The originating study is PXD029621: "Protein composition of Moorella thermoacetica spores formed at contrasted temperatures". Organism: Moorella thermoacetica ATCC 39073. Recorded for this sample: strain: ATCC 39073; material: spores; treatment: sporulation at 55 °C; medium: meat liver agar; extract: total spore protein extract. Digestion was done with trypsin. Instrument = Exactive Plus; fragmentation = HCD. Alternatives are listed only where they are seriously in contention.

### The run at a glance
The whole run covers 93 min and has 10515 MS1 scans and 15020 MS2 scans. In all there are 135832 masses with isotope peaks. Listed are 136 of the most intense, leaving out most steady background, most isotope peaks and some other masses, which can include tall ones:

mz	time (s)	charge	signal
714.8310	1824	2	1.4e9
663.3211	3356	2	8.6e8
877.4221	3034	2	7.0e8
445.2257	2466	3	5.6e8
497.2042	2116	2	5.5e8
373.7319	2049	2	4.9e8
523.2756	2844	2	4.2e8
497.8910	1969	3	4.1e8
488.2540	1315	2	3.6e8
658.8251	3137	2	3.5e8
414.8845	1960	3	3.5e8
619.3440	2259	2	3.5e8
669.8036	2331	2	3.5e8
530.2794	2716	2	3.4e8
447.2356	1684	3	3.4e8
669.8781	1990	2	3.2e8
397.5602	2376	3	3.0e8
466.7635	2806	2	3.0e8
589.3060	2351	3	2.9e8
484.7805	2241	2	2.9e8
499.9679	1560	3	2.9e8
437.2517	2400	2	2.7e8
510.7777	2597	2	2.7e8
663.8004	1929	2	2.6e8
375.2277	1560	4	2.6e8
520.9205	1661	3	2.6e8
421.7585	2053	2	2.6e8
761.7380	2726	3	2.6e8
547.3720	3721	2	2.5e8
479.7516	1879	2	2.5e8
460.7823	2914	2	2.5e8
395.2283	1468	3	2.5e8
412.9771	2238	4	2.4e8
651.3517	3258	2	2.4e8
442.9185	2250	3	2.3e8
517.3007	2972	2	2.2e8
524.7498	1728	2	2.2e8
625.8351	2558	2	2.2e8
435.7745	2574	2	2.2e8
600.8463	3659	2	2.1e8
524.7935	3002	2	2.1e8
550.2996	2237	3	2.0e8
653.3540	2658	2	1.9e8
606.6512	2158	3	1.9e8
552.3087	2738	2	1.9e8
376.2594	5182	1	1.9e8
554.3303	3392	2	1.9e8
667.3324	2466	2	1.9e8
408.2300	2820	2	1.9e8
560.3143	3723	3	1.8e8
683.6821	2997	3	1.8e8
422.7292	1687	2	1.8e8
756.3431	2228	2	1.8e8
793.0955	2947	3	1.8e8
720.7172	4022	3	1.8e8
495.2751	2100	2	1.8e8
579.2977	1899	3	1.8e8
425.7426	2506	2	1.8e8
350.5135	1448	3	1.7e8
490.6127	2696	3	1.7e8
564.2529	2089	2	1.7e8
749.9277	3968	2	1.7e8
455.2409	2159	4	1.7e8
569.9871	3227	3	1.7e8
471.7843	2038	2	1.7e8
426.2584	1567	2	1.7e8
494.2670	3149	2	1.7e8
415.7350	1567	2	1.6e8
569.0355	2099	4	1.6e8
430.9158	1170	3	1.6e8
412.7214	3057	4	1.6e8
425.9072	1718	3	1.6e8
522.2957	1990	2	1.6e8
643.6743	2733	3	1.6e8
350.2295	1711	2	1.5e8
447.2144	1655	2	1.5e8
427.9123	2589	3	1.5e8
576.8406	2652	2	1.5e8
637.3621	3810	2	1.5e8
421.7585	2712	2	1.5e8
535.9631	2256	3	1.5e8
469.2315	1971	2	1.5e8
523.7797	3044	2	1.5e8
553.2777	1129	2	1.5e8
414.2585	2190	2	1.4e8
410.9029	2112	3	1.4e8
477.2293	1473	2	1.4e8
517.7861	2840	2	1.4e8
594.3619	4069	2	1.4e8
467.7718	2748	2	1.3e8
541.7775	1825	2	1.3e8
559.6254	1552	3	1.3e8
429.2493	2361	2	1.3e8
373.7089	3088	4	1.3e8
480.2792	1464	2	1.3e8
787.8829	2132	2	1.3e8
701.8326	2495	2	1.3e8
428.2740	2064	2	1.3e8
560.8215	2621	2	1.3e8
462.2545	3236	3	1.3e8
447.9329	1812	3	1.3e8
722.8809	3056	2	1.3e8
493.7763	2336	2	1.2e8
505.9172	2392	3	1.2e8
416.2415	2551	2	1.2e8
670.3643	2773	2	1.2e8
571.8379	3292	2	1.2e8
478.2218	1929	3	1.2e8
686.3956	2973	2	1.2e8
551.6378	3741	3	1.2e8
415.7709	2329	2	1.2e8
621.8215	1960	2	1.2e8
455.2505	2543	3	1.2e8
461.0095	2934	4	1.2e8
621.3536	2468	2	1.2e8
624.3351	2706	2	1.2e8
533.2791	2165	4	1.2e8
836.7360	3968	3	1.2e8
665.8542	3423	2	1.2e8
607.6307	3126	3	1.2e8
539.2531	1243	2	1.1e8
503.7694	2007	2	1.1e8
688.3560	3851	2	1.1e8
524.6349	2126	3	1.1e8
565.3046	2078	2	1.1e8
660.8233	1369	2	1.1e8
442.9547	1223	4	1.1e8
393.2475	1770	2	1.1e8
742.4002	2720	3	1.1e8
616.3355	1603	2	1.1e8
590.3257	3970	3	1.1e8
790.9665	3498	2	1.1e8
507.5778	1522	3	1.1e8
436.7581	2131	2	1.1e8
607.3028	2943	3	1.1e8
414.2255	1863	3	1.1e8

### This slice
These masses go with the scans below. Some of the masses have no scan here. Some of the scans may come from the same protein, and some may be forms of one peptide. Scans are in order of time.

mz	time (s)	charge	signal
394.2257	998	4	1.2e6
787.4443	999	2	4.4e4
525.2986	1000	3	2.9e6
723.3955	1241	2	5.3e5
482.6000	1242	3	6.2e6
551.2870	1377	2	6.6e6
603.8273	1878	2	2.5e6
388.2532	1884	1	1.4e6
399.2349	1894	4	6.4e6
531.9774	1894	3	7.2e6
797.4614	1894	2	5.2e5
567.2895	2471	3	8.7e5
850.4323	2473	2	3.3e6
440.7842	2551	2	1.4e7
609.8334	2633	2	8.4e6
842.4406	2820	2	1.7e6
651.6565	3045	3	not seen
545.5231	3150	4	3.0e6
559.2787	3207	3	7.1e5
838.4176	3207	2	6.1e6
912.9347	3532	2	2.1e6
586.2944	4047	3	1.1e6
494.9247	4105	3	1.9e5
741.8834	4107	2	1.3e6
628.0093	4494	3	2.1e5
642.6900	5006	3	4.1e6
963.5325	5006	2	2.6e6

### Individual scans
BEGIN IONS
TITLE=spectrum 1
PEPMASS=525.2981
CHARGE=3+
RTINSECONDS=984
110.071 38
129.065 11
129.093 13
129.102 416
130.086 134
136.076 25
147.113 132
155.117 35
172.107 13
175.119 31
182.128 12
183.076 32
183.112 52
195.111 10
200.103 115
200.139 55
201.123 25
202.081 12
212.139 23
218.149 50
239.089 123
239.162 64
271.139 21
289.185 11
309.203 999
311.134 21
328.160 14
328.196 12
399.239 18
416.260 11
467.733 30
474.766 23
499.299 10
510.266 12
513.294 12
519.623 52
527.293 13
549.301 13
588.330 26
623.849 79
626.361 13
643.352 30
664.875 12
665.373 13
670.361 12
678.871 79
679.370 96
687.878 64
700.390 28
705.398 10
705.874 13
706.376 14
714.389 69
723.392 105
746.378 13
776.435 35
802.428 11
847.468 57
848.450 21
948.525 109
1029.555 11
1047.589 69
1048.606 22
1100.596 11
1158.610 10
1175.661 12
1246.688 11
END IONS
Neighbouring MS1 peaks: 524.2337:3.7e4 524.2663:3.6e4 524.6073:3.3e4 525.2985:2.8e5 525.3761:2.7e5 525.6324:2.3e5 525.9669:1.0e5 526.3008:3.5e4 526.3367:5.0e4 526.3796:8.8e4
Interpreted peaks:
m/z 129.102: y1-18
m/z 130.086: y1-17
m/z 136.076: Imm-Y
m/z 147.113: y1
m/z 172.107: AQ-28 internal
m/z 182.128: b2-18
m/z 183.112: b2-17
m/z 200.103: AQ internal
m/z 200.139: b2
m/z 201.123: y2-17
m/z 218.149: y2
m/z 271.139: AQA internal
m/z 289.185: y3
m/z 328.160: QAQ internal
m/z 328.196: b3
m/z 399.239: b4
m/z 474.766: y9^2
m/z 499.299: a5
m/z 510.266: b5-17
m/z 513.294: b10^2
m/z 519.623: prec-17^3
m/z 527.293: b5
m/z 549.301: y5
m/z 588.330: y11^2
m/z 623.849: y12^2
m/z 626.361: b6
m/z 643.352: b12^2
m/z 670.361: b13-17^2
m/z 678.871: b13^2
m/z 679.370: y13-17^2
m/z 687.878: y13^2
m/z 705.398: y6
m/z 705.874: b14-17^2
m/z 706.376: b14-17^2+i
m/z 714.389: b14^2
m/z 723.392: y14^2
m/z 776.435: y7
m/z 847.468: y8
m/z 948.525: y9
m/z 1047.589: y10
m/z 1175.661: y11
m/z 1246.688: y12
Suggested sequence: KAQAQVTAARPYAAK
Conf.: near certain, 99%
Runners-up: none in contention

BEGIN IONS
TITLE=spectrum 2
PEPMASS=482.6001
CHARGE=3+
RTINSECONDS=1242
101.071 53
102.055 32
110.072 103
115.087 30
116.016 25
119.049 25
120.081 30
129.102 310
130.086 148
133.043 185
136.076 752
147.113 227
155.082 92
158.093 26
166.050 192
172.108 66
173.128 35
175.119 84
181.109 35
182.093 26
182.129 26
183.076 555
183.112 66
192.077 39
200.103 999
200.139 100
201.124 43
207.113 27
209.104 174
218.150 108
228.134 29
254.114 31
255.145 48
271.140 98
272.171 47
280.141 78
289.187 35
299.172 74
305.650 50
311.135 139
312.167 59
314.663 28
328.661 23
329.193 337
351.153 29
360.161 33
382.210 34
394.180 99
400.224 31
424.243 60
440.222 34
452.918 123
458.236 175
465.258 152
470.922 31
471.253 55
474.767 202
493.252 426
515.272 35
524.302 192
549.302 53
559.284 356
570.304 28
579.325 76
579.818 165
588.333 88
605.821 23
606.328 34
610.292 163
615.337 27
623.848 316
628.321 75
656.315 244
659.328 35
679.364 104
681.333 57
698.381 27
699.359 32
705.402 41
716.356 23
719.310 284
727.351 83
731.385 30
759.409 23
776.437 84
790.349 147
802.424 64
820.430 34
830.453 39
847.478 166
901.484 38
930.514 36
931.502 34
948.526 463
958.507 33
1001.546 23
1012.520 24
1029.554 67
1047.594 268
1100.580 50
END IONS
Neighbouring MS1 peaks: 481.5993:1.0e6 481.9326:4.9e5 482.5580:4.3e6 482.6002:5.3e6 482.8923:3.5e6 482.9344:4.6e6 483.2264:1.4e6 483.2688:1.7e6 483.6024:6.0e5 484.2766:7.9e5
Compared with scan 1, the neutral mass is about 128.09 Da lighter. Shared peaks include scan 1's y6, y7, y8, y9, y9^2, y10, y11^2 and y12^2. Moved by the same mass: that scan's b3 to 200.103 (b2 here), b4 to 271.140 (b3 here).
Interpreted peaks:
m/z 101.071: Imm-Q
m/z 129.102: y1-18
m/z 130.086: y1-17
m/z 136.076: Imm-Y
m/z 147.113: y1
m/z 172.108: a2
m/z 182.093: b2-18
m/z 183.076: b2-17
m/z 200.103: b2
m/z 200.139: y2-18
m/z 201.124: y2-17
m/z 218.150: y2
m/z 228.134: QV internal
m/z 254.114: b3-17
m/z 271.140: b3
m/z 289.187: y3
m/z 299.172: AQV internal
m/z 424.243: y8^2
m/z 474.767: y9^2
m/z 524.302: y10^2
m/z 549.302: y5
m/z 570.304: b11-18^2
m/z 579.325: y11-18^2
m/z 579.818: y11-17^2
m/z 588.333: y11^2
m/z 605.821: b12-18^2
m/z 615.337: y12-17^2
m/z 623.848: y12^2
m/z 679.364: y13-17^2
m/z 705.402: y6
m/z 759.409: y7-17
m/z 776.437: y7
m/z 830.453: y8-17
m/z 847.478: y8
m/z 930.514: y9-18
m/z 931.502: y9-17
m/z 948.526: y9
m/z 1047.594: y10
Suggested sequence: AQAQVTAARPYAAK
Conf.: near certain, 99%
Runners-up: none in contention
Apparently also in the isolation window: AHAGGVYAC(+57.02)TEGPR (3+, m/z 482.56): y1 175.119, b2 209.104, y2 272.171, b3 280.141, y3 329.193, b5 394.180, y4 458.236, b6 493.252, y5 559.284, b7 656.315, y6 719.310, b8 727.351, y7 790.349

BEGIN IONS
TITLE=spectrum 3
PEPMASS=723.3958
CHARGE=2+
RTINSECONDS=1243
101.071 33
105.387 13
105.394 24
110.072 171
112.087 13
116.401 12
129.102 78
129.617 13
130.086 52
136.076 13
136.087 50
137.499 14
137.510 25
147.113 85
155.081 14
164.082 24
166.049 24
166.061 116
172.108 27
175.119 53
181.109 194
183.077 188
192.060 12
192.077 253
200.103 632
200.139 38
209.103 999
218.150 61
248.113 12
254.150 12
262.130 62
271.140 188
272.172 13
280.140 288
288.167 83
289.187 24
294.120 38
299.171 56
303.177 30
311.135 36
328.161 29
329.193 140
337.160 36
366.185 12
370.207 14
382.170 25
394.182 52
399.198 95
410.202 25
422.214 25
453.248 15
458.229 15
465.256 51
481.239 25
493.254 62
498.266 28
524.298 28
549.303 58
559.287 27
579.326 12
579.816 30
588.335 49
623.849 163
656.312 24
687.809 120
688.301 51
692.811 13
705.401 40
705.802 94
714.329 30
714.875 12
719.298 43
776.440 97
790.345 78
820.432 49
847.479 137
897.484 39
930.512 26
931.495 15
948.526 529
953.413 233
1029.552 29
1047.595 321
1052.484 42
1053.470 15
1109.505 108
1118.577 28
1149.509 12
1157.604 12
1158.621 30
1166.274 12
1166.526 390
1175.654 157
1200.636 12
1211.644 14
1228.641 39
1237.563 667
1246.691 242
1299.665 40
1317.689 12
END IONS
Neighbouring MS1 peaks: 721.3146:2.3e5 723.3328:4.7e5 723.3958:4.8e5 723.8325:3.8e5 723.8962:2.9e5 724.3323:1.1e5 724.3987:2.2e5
The same neutral mass as scan 2, at another charge and at about the same time. The peaks in common include scan 2's y6, y7, y8, y9, y10, y10^2, y11^2 and y12^2.
Interpreted peaks:
m/z 101.071: Imm-Q
m/z 112.087: Imm-R-17
m/z 129.102: y1-18
m/z 130.086: y1-17
m/z 136.076: Imm-Y
m/z 147.113: y1
m/z 172.108: a2
m/z 183.077: b2-17
m/z 200.103: b2
m/z 200.139: y2-18
m/z 218.150: y2
m/z 271.140: b3
m/z 289.187: y3
m/z 299.171: AQV internal
m/z 328.161: QAQ internal
m/z 382.170: b4-17
m/z 399.198: b4
m/z 481.239: b5-17
m/z 498.266: b5
m/z 524.298: y10^2
m/z 549.303: y5
m/z 579.326: y11-18^2
m/z 579.816: y11-17^2
m/z 588.335: y11^2
m/z 623.849: y12^2
m/z 705.401: y6
m/z 776.440: y7
m/z 847.479: y8
m/z 897.484: b9
m/z 930.512: y9-18
m/z 931.495: y9-17
m/z 948.526: y9
m/z 1047.595: y10
m/z 1157.604: b11
m/z 1158.621: y11-17
m/z 1175.654: y11
m/z 1228.641: b12
m/z 1246.691: y12
Suggested sequence: AQAQVTAARPYAAK
Conf.: near certain, 99%
Runners-up: none in contention
Apparently also in the isolation window: AHAGGVYAC(+57.02)TEGPR (2+, m/z 723.33): y1 175.119, b2 209.103, y2 272.172, b3 280.140, y3 329.193, b4 337.160, b5 394.182, b6 493.254, y5 559.287, b7 656.312, y7 790.345, y8 953.413, y9 1052.484, y10 1109.505, y11 1166.526, y12 1237.563

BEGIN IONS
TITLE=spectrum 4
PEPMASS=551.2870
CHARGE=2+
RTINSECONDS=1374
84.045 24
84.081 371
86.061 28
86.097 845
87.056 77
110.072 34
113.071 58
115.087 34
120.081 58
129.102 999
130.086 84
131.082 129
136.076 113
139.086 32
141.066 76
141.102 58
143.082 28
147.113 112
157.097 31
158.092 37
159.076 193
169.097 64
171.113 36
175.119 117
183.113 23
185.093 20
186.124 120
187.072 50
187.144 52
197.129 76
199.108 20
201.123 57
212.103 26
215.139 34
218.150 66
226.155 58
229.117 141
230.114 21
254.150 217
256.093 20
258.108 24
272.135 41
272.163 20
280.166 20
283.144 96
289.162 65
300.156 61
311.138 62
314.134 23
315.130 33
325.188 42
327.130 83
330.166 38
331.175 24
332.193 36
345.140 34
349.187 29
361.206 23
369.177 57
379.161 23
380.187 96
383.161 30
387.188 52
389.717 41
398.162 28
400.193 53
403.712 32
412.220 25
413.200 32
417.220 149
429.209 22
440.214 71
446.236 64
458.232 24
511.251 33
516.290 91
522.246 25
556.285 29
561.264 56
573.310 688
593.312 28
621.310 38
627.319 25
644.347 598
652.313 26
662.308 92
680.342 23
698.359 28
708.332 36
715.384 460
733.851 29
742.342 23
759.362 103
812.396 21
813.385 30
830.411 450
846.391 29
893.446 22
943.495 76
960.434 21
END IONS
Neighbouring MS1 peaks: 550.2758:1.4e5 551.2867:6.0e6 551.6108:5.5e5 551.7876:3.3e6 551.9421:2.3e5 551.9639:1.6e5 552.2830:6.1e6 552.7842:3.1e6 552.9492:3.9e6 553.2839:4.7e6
Interpreted peaks:
m/z 84.045: Imm-Q-17
m/z 86.097: Imm-L/I
m/z 87.056: Imm-N
m/z 115.087: AA-28 internal
m/z 129.102: GV-28 internal
m/z 131.082: a2
m/z 141.066: b2-18
m/z 143.082: AA internal
m/z 157.097: GV internal
m/z 158.092: y1-17
m/z 159.076: b2
m/z 175.119: y1
m/z 187.072: DA internal
m/z 187.144: TL-28 internal
m/z 197.129: TL-18 internal
m/z 201.123: LD-28 internal
m/z 215.139: TL internal
m/z 229.117: LD internal
m/z 254.150: b3-18
m/z 258.108: DAA internal
m/z 272.135: y2-17
m/z 272.163: b3
m/z 289.162: y2
m/z 300.156: LDA internal
m/z 315.130: DAAG internal
m/z 330.166: TLD internal
m/z 369.177: b4-18
m/z 387.188: b4
m/z 400.193: y3-17
m/z 417.220: y3
m/z 440.214: b5-18
m/z 511.251: b6-18
m/z 516.290: y4
m/z 556.285: y5-17
m/z 573.310: y5
m/z 627.319: y6-17
m/z 644.347: y6
m/z 698.359: y7-17
m/z 715.384: y7
m/z 812.396: y8-18
m/z 813.385: y8-17
m/z 830.411: y8
m/z 943.495: y9
Suggested sequence: GTLDAAGVQNR
Conf.: near certain, 99%
Runners-up: none in contention

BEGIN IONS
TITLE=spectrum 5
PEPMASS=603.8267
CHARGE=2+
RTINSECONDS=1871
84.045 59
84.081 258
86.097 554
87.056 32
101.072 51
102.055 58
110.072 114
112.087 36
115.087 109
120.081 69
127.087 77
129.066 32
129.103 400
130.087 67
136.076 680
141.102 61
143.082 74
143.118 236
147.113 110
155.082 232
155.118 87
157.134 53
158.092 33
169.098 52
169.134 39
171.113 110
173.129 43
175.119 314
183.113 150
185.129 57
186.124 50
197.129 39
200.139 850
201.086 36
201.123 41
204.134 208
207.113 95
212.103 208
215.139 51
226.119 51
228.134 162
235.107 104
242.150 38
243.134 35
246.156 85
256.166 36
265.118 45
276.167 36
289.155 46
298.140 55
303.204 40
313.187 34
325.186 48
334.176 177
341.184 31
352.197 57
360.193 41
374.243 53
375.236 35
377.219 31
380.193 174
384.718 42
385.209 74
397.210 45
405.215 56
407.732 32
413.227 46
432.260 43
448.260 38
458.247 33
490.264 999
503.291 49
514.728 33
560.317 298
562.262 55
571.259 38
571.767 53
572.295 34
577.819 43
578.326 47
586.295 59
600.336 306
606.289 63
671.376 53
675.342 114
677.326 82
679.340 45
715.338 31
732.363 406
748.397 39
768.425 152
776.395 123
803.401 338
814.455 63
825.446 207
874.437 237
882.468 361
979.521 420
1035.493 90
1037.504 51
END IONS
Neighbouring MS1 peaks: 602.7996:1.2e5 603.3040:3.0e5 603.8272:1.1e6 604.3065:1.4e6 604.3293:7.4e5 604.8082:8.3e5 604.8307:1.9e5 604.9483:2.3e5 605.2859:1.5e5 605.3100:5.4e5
Interpreted peaks:
m/z 84.045: Imm-E-18
m/z 84.081: Imm-K-17
m/z 86.097: Imm-L/I
m/z 87.056: a1
m/z 102.055: Imm-E
m/z 129.103: y1-18
m/z 130.087: y1-17
m/z 147.113: y1
m/z 186.124: y2-18
m/z 200.139: a2
m/z 204.134: y2
m/z 212.103: PGG internal
m/z 226.119: GPA internal
m/z 228.134: b2
m/z 298.140: APE internal
m/z 303.204: y3
m/z 325.186: b3
m/z 374.243: y4
m/z 380.193: PGGPA internal
m/z 384.718: y8^2
m/z 397.210: PEAV internal
m/z 413.227: y9^2
m/z 490.264: y11^2
m/z 600.336: y6
m/z 671.376: y7
m/z 768.425: y8
m/z 825.446: y9
m/z 882.468: y10
m/z 979.521: y11
Suggested sequence: NLPGGPAPEAVGK
Conf.: near certain, 99%
Runners-up: none in contention
Apparently also in the isolation window: GLYAAGDGAGVTR (2+, m/z 604.31): b2 171.113, y1 175.119, y2 276.167, b3 334.176, y3 375.236, b4 405.215, y4 432.260, y5 503.291, y6 560.317, y7 675.342, y8 732.363, y9 803.401, y10 874.437, y11 1037.504

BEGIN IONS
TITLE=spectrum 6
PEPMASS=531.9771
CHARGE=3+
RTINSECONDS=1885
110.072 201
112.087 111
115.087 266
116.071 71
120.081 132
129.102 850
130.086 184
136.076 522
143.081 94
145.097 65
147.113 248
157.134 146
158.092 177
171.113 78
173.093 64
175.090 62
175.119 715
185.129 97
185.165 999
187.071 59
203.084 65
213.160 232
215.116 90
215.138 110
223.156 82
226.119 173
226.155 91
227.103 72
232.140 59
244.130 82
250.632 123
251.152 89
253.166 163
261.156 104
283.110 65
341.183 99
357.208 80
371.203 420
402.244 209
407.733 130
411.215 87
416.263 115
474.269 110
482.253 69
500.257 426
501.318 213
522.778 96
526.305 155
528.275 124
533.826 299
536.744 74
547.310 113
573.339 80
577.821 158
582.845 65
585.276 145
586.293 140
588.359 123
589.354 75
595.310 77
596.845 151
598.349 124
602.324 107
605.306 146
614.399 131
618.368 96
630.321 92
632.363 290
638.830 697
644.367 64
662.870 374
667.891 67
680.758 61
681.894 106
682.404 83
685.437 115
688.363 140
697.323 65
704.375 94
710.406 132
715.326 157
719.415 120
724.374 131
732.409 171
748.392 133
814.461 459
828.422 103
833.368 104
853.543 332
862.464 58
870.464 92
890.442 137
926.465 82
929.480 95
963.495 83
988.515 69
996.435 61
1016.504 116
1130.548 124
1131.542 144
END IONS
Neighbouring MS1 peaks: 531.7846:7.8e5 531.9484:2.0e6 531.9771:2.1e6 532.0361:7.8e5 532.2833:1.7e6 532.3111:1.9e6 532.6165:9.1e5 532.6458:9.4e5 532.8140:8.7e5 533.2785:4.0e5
Interpreted peaks:
m/z 112.087: Imm-R-17
m/z 158.092: y1-17
m/z 175.119: y1
m/z 215.116: y2-17
m/z 232.140: y2
m/z 253.166: b2-17
m/z 371.203: b6^2
m/z 402.244: y4
m/z 411.215: b7-17^2
m/z 482.253: b9-17^2
m/z 501.318: y5
m/z 526.305: prec-17^3
m/z 528.275: b4
m/z 533.826: y11^2
m/z 547.310: b10^2
m/z 596.845: b11^2
m/z 598.349: y12^2
m/z 614.399: y6
m/z 632.363: b12^2
m/z 662.870: y13^2
m/z 681.894: b13^2
m/z 685.437: y7
m/z 710.406: b14^2
m/z 724.374: b6-17
m/z 732.409: y14-17^2
m/z 963.495: b9-17
Suggested sequence: LREEGRPAALVAVGR
Conf.: near certain, 99%
Runners-up: none in contention

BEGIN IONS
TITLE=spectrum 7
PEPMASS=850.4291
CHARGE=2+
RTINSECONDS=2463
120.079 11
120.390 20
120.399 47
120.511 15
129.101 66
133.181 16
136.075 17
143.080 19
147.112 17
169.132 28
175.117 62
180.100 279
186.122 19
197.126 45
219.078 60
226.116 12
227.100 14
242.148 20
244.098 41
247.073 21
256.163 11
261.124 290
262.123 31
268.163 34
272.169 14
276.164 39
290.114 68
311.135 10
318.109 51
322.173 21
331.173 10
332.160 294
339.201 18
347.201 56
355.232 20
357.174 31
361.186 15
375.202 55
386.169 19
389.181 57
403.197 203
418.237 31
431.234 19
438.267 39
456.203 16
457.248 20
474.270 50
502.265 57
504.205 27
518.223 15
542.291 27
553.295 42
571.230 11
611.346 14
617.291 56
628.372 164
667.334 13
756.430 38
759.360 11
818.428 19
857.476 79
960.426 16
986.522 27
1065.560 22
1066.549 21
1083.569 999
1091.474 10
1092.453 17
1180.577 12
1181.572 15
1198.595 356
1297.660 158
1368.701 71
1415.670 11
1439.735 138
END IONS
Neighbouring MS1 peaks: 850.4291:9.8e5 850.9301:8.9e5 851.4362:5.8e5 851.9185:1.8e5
Interpreted peaks:
m/z 143.080: AA internal
m/z 175.117: y1
m/z 197.126: b2-64
m/z 219.078: M(+15.99)A internal
m/z 226.116: QP internal
m/z 227.100: PE internal
m/z 242.148: AAV internal
m/z 256.163: LAA internal
m/z 261.124: b2
m/z 268.163: b3-64
m/z 276.164: y2
m/z 290.114: M(+15.99)AA internal
m/z 332.160: b3
m/z 339.201: b4-64
m/z 347.201: y3
m/z 357.174: AAVD internal
m/z 375.202: a4
m/z 389.181: M(+15.99)AAV internal
m/z 403.197: b4
m/z 418.237: y4
m/z 438.267: b5-64
m/z 456.203: PETQ internal
m/z 474.270: a5
m/z 502.265: b5
m/z 542.291: y10^2
m/z 553.295: b6-64
m/z 611.346: y6-17
m/z 617.291: b6
m/z 628.372: y6
m/z 756.430: y7
m/z 818.428: prec-64^2
m/z 857.476: y8
m/z 986.522: y9
m/z 1065.560: y10-18
m/z 1066.549: y10-17
m/z 1083.569: y10
m/z 1180.577: y11-18
m/z 1181.572: y11-17
m/z 1198.595: y11
m/z 1297.660: y12
m/z 1368.701: y13
m/z 1439.735: y14
Suggested sequence: LM(+15.99)AAVDPETQPLAATR
Conf.: very likely, 90%
Runners-up: none in contention

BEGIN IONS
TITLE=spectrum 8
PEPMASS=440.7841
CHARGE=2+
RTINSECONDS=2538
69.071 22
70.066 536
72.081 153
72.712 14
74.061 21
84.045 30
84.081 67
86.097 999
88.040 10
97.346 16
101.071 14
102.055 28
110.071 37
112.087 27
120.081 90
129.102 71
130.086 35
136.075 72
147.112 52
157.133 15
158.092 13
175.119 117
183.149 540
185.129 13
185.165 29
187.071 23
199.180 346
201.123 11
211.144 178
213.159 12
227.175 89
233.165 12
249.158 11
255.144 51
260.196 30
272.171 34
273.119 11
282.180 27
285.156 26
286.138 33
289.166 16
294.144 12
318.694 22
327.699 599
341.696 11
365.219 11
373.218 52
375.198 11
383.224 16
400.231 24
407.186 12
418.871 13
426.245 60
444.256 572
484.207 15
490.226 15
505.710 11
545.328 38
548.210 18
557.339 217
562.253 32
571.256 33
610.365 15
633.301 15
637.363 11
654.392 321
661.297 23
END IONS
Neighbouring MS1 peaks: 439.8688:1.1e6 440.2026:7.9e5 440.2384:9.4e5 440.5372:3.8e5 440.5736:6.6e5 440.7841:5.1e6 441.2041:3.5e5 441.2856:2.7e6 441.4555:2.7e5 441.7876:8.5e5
Interpreted peaks:
m/z 70.066: Imm-P
m/z 74.061: Imm-T
m/z 86.097: Imm-L/I
m/z 112.087: Imm-R-17
m/z 157.133: IA-28 internal
m/z 158.092: y1-17
m/z 175.119: y1
m/z 183.149: LP-28 internal
m/z 185.129: IA internal
m/z 199.180: a2
m/z 211.144: LP internal
m/z 227.175: b2
m/z 255.144: y2-17
m/z 272.171: y2
m/z 282.180: PIA internal
m/z 318.694: y6-18^2
m/z 327.699: y6^2
m/z 373.218: y3
m/z 426.245: y4-18
m/z 444.256: y4
m/z 557.339: y5
m/z 637.363: y6-17
m/z 654.392: y6
Suggested sequence: LLPIATPR
Conf.: near certain, 99%
Runners-up: none in contention

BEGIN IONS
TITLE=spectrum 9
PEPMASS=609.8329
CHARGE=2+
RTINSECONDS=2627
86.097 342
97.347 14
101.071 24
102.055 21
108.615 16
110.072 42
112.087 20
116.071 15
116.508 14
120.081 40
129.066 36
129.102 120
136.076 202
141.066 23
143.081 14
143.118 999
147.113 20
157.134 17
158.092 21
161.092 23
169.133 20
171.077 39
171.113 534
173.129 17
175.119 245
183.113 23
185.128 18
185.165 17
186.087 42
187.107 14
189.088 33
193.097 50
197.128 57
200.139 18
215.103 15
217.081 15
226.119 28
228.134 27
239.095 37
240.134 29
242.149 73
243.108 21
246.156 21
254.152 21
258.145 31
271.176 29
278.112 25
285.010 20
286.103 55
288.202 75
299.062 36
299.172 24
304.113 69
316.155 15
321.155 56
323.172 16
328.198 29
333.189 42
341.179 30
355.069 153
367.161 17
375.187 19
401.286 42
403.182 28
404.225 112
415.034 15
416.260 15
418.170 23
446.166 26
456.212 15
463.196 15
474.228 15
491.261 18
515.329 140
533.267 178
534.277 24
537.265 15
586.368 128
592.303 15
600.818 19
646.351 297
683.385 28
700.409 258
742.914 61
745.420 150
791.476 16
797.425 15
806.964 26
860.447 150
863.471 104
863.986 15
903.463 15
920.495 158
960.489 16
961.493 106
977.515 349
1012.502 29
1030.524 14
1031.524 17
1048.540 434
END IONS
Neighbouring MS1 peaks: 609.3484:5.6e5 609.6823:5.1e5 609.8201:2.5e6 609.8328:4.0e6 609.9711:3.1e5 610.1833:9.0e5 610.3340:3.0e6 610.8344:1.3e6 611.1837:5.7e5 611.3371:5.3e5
Interpreted peaks:
m/z 86.097: Imm-L/I
m/z 101.071: AG-28 internal
m/z 112.087: Imm-R-17
m/z 129.066: AG internal
m/z 136.076: Imm-Y
m/z 143.118: a2
m/z 157.134: LA-28 internal
m/z 158.092: y1-17
m/z 171.113: b2
m/z 175.119: y1
m/z 185.128: LA internal
m/z 186.087: NA internal
m/z 200.139: NL-28 internal
m/z 228.134: NL internal
m/z 242.149: b3
m/z 271.176: y2-17
m/z 278.112: YN internal
m/z 288.202: y2
m/z 299.172: b4
m/z 401.286: y3
m/z 463.196: YNAN internal
m/z 515.329: y4
m/z 586.368: y5
m/z 683.385: y6-17
m/z 700.409: y6
m/z 863.471: y7
m/z 903.463: y8-17
m/z 920.495: y8
m/z 960.489: y9-17
m/z 977.515: y9
m/z 1031.524: y10-17
Suggested sequence: GLAGGYNANLIR
Conf.: near certain, 99%
Runners-up: none in contention
Apparently also in the isolation window: GISTDVLEASAR (2+, m/z 609.82): y2 246.156, b3 258.145, y3 333.189, y4 404.225, y5 533.267, y6 646.351, y7 745.420, y8 860.447, y9 961.493

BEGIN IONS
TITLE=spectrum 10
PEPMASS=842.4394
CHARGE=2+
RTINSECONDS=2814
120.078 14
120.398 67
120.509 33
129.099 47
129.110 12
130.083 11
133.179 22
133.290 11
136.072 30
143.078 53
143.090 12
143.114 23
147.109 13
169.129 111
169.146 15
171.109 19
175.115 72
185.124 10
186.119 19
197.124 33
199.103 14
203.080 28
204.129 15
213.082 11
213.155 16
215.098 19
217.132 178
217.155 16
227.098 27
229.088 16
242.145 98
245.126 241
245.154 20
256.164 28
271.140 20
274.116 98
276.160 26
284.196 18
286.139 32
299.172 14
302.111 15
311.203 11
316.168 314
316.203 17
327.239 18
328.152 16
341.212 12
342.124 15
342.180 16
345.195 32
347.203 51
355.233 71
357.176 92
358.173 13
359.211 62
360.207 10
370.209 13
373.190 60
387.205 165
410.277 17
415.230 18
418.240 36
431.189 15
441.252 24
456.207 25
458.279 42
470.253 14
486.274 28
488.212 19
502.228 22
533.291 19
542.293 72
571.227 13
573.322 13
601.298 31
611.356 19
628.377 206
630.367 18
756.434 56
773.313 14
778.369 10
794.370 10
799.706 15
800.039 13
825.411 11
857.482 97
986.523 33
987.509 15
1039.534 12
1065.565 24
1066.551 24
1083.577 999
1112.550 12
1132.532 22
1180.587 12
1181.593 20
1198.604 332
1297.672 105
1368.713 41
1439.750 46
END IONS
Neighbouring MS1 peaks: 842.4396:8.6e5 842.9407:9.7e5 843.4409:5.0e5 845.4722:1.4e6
Against scan 7, this peptide measures about 15.98 Da lighter. The peaks in common include that scan's y8, y9, y10, y10^2, y11, y12, y13 and y14. Moved by the same mass: scan 7's b5 to 486.274, b6 to 601.298.
Interpreted peaks:
m/z 256.164: LAA internal
m/z 286.139: AVD internal
m/z 316.168: b3
m/z 328.152: PET internal
m/z 347.203: y3
m/z 357.176: AAVD internal
m/z 359.211: a4
m/z 373.190: MAAV internal
m/z 387.205: b4
m/z 418.240: y4
m/z 456.207: PETQ internal
m/z 458.279: a5
m/z 486.274: b5
m/z 533.291: y10-18^2
m/z 542.293: y10^2
m/z 601.298: b6
m/z 611.356: y6-17
m/z 628.377: y6
m/z 756.434: y7
m/z 857.482: y8
m/z 986.523: y9
m/z 1065.565: y10-18
m/z 1066.551: y10-17
m/z 1083.577: y10
m/z 1180.587: y11-18
m/z 1198.604: y11
m/z 1297.672: y12
m/z 1368.713: y13
m/z 1439.750: y14
Suggested sequence: LMAAVDPETQPLAATR
Conf.: near certain, 99%
Runners-up: none in contention

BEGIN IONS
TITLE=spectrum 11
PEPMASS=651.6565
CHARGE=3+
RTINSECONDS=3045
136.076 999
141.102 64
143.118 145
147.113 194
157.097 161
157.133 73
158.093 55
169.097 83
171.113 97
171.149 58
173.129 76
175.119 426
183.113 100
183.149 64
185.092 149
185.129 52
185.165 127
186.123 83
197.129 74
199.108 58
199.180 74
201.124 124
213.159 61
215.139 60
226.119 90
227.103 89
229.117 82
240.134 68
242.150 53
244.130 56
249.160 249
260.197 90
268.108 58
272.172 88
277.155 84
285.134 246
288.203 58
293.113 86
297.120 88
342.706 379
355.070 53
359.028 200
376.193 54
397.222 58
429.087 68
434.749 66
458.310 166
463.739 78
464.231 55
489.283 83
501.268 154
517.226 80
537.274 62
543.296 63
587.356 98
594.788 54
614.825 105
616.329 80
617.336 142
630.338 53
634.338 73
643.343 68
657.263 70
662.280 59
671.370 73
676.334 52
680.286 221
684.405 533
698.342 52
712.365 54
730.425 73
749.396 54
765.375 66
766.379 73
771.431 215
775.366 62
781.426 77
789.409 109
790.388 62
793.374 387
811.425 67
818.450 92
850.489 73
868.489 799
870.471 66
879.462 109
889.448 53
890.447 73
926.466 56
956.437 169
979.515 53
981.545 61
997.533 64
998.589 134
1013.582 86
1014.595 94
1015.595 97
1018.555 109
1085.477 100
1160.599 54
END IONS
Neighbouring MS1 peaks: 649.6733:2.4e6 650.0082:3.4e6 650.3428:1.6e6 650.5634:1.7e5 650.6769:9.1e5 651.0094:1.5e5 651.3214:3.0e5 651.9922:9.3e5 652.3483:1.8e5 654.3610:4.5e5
Interpreted peaks:
m/z 136.076: Imm-Y
m/z 143.118: AV-28 internal
m/z 157.097: PS-28 internal
m/z 158.093: y1-17
m/z 171.113: AV internal
m/z 175.119: y1
m/z 185.092: PS internal
m/z 185.165: VL-28 internal
m/z 213.159: VL internal
m/z 226.119: b2-18
m/z 227.103: b2-17
m/z 244.130: b2
m/z 249.160: YI-28 internal
m/z 277.155: YI internal
m/z 288.203: y2
m/z 293.113: YE internal
m/z 342.706: y6^2
m/z 434.749: y8^2
m/z 458.310: y4
m/z 517.226: b5
m/z 587.356: y5
m/z 662.280: b6-18
m/z 680.286: b6
m/z 684.405: y6
m/z 765.375: a7
m/z 771.431: y7
m/z 775.366: b7-18
m/z 793.374: b7
m/z 868.489: y8
m/z 956.437: b8
m/z 979.515: y9-18
m/z 997.533: y9
m/z 1085.477: b9
m/z 1160.599: y10
Suggested sequence: KDTGDYIYEPSPEAVLR
Conf.: near certain, 99%
Runners-up: none in contention

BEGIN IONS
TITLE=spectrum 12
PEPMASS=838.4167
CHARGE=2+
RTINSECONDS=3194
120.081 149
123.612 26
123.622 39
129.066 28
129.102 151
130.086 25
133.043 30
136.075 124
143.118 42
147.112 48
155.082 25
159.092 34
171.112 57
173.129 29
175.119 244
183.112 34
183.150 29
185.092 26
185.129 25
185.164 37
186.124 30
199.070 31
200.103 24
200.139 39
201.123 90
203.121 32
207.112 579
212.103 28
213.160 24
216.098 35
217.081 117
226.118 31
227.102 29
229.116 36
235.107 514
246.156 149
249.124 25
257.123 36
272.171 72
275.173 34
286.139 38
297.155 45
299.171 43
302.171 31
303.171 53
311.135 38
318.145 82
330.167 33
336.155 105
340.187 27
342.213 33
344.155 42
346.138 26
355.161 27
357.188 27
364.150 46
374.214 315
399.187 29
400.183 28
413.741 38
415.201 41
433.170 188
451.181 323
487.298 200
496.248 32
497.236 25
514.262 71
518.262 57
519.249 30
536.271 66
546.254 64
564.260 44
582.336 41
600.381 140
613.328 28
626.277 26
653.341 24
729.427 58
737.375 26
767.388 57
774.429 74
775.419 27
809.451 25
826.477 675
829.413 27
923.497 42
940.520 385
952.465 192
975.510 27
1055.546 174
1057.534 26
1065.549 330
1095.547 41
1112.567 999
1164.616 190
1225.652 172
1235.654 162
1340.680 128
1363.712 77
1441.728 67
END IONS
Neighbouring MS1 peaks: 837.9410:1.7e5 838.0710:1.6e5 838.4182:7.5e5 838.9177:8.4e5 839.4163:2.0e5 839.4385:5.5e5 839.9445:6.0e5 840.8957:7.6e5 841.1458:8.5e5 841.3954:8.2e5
Interpreted peaks:
m/z 120.081: Imm-F
m/z 143.118: IG-28 internal
m/z 171.112: IG internal
m/z 175.119: y1
m/z 199.070: TD-18 internal
m/z 200.103: QA internal
m/z 201.123: DI-28 internal
m/z 207.112: a2
m/z 212.103: NP internal
m/z 217.081: TD internal
m/z 227.102: PE internal
m/z 229.116: DI internal
m/z 235.107: b2
m/z 246.156: y2
m/z 249.124: FT internal
m/z 286.139: DIG internal
m/z 318.145: b3-18
m/z 330.167: TDI internal
m/z 336.155: b3
m/z 340.187: PEL internal
m/z 346.138: FTD-18 internal
m/z 357.188: y3-17
m/z 364.150: FTD internal
m/z 374.214: y3
m/z 400.183: IGDN internal
m/z 413.741: y7^2
m/z 433.170: b4-18
m/z 451.181: b4
m/z 487.298: y4
m/z 536.271: a5
m/z 546.254: b5-18
m/z 564.260: b5
m/z 600.381: y5
m/z 613.328: y11^2
m/z 729.427: y6
m/z 809.451: y7-17
m/z 826.477: y7
m/z 829.413: prec-18^2
m/z 923.497: y8-17
m/z 940.520: y8
m/z 1055.546: y9
m/z 1095.547: y10-17
m/z 1112.567: y10
m/z 1225.652: y11
m/z 1340.680: y12
m/z 1441.728: y13
Suggested sequence: SFTDIGDNPELIQAR
Conf.: near certain, 99%
Runners-up: none in contention

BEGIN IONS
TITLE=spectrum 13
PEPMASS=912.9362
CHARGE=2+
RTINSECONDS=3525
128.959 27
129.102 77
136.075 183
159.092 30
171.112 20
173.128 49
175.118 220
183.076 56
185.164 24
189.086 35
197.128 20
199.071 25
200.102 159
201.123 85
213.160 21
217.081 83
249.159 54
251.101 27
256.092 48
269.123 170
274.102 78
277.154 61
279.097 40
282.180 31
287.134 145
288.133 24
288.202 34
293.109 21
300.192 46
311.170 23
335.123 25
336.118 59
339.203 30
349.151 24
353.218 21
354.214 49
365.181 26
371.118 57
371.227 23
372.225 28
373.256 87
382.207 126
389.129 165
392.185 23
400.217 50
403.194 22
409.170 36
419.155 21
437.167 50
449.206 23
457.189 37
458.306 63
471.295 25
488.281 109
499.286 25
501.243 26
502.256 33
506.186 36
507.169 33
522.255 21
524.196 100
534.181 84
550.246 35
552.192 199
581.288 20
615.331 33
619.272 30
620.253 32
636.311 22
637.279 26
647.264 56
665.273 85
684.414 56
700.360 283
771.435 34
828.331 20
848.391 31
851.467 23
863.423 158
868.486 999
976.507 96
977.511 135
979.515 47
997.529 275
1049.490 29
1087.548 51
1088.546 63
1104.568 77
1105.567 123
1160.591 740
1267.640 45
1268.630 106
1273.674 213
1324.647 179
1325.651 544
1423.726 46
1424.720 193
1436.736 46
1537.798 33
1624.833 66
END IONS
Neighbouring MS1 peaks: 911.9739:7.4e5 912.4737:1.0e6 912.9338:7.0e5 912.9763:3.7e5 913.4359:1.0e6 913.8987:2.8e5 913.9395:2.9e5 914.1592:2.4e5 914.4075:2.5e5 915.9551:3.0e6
Compared with scan 11, the neutral mass is about 128.09 Da lighter. Shared peaks include scan 11's y1, y2, y4, y7, y8, y9 and y10. Shifted by that mass: scan 11's b5 to 389.129 (b4 here), b6 to 552.192 (b5 here), b7 to 665.273 (b6 here), b8 to 828.331 (b7 here).
Interpreted peaks:
m/z 136.075: Imm-Y
m/z 171.112: AV internal
m/z 175.118: y1
m/z 185.164: VL-28 internal
m/z 189.086: a2
m/z 199.071: b2-18
m/z 213.160: VL internal
m/z 217.081: b2
m/z 249.159: YI-28 internal
m/z 251.101: DY-28 internal
m/z 256.092: b3-18
m/z 274.102: b3
m/z 277.154: YI internal
m/z 279.097: DY internal
m/z 288.202: y2
m/z 336.118: GDY internal
m/z 371.118: b4-18
m/z 389.129: b4
m/z 437.167: TGDY internal
m/z 458.306: y4
m/z 524.196: a5
m/z 534.181: b5-18
m/z 552.192: b5
m/z 581.288: PSPEAV internal
m/z 637.279: a6
m/z 647.264: b6-18
m/z 665.273: b6
m/z 771.435: y7
m/z 828.331: b7
m/z 851.467: y8-17
m/z 868.486: y8
m/z 979.515: y9-18
m/z 997.529: y9
m/z 1160.591: y10
m/z 1273.674: y11
m/z 1436.736: y12
Suggested sequence: DTGDYIYEPSPEAVLR
Conf.: near certain, 99%
Runners-up: none in contention
Apparently also in the isolation window: AQSLVGYQLYPDDVVR (2+, m/z 911.97): b2 200.102, b3 287.134, y3 373.256, b4 400.217, y4 488.281, b5 499.286, y6 700.360, y7 863.423, y8 976.507, y9 1104.568, y11 1324.647, y12 1423.726

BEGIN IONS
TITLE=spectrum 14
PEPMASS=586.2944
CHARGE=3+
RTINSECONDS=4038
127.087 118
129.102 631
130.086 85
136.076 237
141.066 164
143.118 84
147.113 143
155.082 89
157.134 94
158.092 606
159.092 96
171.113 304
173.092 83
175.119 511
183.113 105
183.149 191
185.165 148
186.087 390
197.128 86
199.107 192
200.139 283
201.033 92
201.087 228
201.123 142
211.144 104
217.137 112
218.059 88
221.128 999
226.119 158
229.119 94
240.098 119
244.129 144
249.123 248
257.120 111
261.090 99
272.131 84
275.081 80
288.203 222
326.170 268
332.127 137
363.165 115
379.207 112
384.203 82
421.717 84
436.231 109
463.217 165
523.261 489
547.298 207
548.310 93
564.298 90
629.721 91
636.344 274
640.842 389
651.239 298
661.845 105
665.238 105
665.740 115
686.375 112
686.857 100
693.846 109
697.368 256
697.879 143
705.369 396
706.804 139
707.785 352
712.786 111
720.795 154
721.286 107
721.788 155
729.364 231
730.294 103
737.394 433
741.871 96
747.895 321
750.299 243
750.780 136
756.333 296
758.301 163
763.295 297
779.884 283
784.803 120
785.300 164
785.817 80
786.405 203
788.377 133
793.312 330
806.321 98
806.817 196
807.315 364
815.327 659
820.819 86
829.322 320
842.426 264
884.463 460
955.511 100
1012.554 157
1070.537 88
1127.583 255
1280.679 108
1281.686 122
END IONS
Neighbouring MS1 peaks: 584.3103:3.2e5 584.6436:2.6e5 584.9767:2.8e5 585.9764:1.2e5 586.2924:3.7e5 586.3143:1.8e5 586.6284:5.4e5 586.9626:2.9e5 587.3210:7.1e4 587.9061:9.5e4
Interpreted peaks:
m/z 158.092: a2
m/z 175.119: y1
m/z 186.087: b2
m/z 240.098: b3-17
m/z 257.120: b3
m/z 272.131: y2-17
m/z 332.127: AEM internal
m/z 436.231: y3
m/z 523.261: y4
m/z 564.298: y9^2
m/z 636.344: y5
m/z 737.394: y6
m/z 741.871: y12-18^2
m/z 786.405: y13^2
m/z 884.463: y7
m/z 1012.554: y8
m/z 1127.583: y9
Suggested sequence: NAAEMIDKFTLSFNR
Conf.: near certain, 99%
Runners-up: none in contention

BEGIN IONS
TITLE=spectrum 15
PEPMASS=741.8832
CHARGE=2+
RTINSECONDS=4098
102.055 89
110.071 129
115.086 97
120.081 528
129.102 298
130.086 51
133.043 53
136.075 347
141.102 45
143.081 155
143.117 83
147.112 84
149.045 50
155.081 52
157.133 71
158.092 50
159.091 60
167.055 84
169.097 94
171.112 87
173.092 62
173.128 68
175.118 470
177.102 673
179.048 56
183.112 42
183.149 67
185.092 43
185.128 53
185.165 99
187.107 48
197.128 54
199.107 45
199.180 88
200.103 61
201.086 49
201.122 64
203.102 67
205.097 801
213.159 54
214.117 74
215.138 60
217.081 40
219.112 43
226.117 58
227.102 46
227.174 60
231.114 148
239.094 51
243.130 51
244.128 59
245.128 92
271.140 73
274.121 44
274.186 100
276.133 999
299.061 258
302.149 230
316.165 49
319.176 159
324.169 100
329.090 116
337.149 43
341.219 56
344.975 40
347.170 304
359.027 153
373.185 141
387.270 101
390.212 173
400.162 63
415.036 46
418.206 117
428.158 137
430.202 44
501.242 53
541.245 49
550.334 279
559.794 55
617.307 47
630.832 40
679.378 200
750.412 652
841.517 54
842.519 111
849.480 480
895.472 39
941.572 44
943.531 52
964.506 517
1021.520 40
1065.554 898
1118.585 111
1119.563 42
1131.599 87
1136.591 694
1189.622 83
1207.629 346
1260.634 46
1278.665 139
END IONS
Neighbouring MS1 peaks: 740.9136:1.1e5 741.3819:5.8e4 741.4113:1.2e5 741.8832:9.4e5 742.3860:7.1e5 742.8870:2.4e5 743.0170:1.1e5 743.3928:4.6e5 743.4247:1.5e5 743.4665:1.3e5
Interpreted peaks:
m/z 102.055: Imm-E
m/z 115.086: AA-28 internal
m/z 120.081: Imm-F
m/z 136.075: Imm-Y
m/z 143.081: AA internal
m/z 143.117: VA-28 internal
m/z 155.081: AT-18 internal
m/z 158.092: y1-17
m/z 171.112: VA internal
m/z 173.092: AT internal
m/z 175.118: y1
m/z 177.102: a2
m/z 185.165: LV-28 internal
m/z 201.086: AE internal
m/z 205.097: b2
m/z 213.159: LV internal
m/z 214.117: AAA internal
m/z 217.081: TD internal
m/z 219.112: FA internal
m/z 226.117: AAT-18 internal
m/z 244.128: AAT internal
m/z 274.186: y2
m/z 276.133: b3
m/z 319.176: a4
m/z 347.170: b4
m/z 387.270: y3
m/z 390.212: a5
m/z 418.206: b5
m/z 501.242: b6-18
m/z 550.334: y4
m/z 559.794: y10-18^2
m/z 630.832: y12-18^2
m/z 679.378: y5
m/z 750.412: y6
m/z 849.480: y7
m/z 964.506: y8
m/z 1065.554: y9
m/z 1118.585: y10-18
m/z 1119.563: y10-17
m/z 1136.591: y10
m/z 1189.622: y11-18
m/z 1207.629: y11
m/z 1278.665: y12
Suggested sequence: GFAAATDVAEYLVR
Conf.: near certain, 99%
Runners-up: none in contention

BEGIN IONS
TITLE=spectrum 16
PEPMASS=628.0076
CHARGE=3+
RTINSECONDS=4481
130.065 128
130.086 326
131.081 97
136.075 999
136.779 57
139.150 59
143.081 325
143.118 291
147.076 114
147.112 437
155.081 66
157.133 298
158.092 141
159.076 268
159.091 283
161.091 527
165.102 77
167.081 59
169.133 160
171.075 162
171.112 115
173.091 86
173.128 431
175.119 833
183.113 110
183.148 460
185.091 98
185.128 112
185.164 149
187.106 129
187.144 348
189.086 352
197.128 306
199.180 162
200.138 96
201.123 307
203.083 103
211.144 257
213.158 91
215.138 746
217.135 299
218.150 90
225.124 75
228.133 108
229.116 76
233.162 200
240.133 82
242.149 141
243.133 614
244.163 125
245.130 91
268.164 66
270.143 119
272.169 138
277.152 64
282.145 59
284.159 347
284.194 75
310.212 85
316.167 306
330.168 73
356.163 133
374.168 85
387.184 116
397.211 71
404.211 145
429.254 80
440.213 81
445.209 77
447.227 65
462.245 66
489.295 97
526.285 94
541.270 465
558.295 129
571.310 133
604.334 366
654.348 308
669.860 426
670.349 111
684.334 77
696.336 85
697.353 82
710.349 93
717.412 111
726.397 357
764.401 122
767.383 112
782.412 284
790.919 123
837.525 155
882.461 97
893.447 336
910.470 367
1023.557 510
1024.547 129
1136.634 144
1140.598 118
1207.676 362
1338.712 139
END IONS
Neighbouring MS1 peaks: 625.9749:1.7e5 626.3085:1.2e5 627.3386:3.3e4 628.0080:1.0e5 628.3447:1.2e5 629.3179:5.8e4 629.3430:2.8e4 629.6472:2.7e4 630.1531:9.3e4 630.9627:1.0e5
Interpreted peaks:
m/z 130.086: y1-17
m/z 147.112: y1
m/z 161.091: a2
m/z 171.075: b2-18
m/z 189.086: b2
m/z 284.159: b3-18
m/z 316.167: IMA internal
m/z 387.184: y3-17
m/z 404.211: y3
m/z 445.209: EIMA internal
m/z 447.227: y7-17^2
m/z 526.285: b5-18
m/z 541.270: y4
m/z 604.334: y10^2
m/z 654.348: y5
m/z 669.860: y11^2
m/z 726.397: y12^2
m/z 764.401: y6-18
m/z 782.412: y6
m/z 790.919: y13^2
m/z 882.461: y15-17^2
m/z 893.447: y7-17
m/z 910.470: y7
m/z 1023.557: y8
m/z 1136.634: y9
m/z 1207.676: y10
m/z 1338.712: y11
Suggested sequence: TSIEIMALLQQLHQEK
Conf.: near certain, 99%
Runners-up: none in contention

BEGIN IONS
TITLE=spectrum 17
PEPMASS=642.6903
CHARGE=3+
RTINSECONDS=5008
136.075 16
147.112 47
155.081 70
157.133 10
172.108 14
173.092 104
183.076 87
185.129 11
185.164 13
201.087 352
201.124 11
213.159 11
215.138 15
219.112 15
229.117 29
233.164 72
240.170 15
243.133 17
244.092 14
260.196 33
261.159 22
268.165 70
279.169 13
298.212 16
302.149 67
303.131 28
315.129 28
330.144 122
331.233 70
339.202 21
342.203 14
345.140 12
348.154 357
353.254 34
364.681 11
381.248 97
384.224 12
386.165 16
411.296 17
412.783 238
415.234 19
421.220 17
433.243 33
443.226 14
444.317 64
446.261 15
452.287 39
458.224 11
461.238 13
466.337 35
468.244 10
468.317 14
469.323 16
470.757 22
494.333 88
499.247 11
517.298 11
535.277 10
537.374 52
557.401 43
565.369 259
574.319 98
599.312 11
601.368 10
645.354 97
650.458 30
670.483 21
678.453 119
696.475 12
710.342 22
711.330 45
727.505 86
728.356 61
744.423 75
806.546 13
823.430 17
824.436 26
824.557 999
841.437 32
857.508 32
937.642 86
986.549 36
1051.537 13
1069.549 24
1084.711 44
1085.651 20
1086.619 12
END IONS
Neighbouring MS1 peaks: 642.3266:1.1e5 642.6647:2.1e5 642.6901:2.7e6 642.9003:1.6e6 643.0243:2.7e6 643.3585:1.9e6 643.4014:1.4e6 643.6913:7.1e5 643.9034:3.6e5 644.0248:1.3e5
Interpreted peaks:
m/z 147.112: y1
m/z 172.108: a2
m/z 183.076: b2-17
m/z 260.196: y2
m/z 331.233: y3
m/z 384.224: b4
m/z 446.261: y4
m/z 468.244: b5-17
m/z 517.298: y5
m/z 574.319: y6
m/z 599.312: b6
m/z 645.354: y7
m/z 710.342: b7-18
m/z 711.330: b7-17
m/z 728.356: b7
m/z 744.423: y8
m/z 823.430: b8-18
m/z 841.437: b8
m/z 857.508: y9
m/z 986.549: y10
m/z 1051.537: b10-18
m/z 1069.549: b10
Suggested sequence: QAAITNEIVEIVAGADALK
Conf.: near certain, 99%
Runners-up: none in contention
Apparently also in the isolation window: EAFLPGLLLAIK (2+, m/z 642.90): b2 201.087, b3 348.154, y4 444.317, b4 461.238, y5 557.401, y6 670.483, y7 727.505, y8 824.557, y9 937.642, y10 1084.711

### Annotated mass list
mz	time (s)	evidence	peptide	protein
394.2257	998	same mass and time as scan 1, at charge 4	KAQAQVTAARPYAAK	atpG
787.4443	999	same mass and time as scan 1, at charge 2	KAQAQVTAARPYAAK	atpG
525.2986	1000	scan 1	KAQAQVTAARPYAAK	atpG
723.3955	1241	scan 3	AQAQVTAARPYAAK	atpG
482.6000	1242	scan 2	AQAQVTAARPYAAK	atpG
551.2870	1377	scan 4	GTLDAAGVQNR	rpsL
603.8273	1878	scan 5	NLPGGPAPEAVGK	argH
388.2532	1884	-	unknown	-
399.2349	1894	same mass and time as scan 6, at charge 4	LREEGRPAALVAVGR	atpG
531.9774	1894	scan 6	LREEGRPAALVAVGR	atpG
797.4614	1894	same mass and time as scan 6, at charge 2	LREEGRPAALVAVGR	atpG
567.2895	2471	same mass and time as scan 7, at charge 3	LM(+15.99)AAVDPETQPLAATR	atpG
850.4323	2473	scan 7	LM(+15.99)AAVDPETQPLAATR	atpG
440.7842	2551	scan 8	LLPIATPR	atpG
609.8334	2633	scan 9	GLAGGYNANLIR	atpG
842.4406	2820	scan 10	LMAAVDPETQPLAATR	atpG
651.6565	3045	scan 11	KDTGDYIYEPSPEAVLR	atpG
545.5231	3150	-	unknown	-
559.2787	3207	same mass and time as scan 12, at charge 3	SFTDIGDNPELIQAR	atpG
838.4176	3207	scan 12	SFTDIGDNPELIQAR	atpG
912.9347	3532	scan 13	DTGDYIYEPSPEAVLR	atpG
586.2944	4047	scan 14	NAAEMIDKFTLSFNR	atpG
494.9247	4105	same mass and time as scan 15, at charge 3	GFAAATDVAEYLVR	argH
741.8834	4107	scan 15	GFAAATDVAEYLVR	argH
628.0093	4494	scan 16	TSIEIMALLQQLHQEK	ABC transporter related protein (Q2RG00)
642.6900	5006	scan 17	QAAITNEIVEIVAGADALK	atpG
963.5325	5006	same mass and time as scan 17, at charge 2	QAAITNEIVEIVAGADALK	atpG

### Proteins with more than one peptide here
- Scans 1, 2, 3, 6, 7, 8, 9, 10, 11, 12, 13, 14 and 17: 11 peptides of ATP synthase gamma chain (atpG, O05432). These scans cover residues 34-48, 56-71, 86-97, 103-117, 133-147, 185-192, 195-211, 247-261 and 264-282 of its 282 residues.
- Scans 5 and 15: 2 peptides of Argininosuccinate lyase (argH, Q2RG68). These scans cover residues 362-375 and 434-446 of its 464 residues.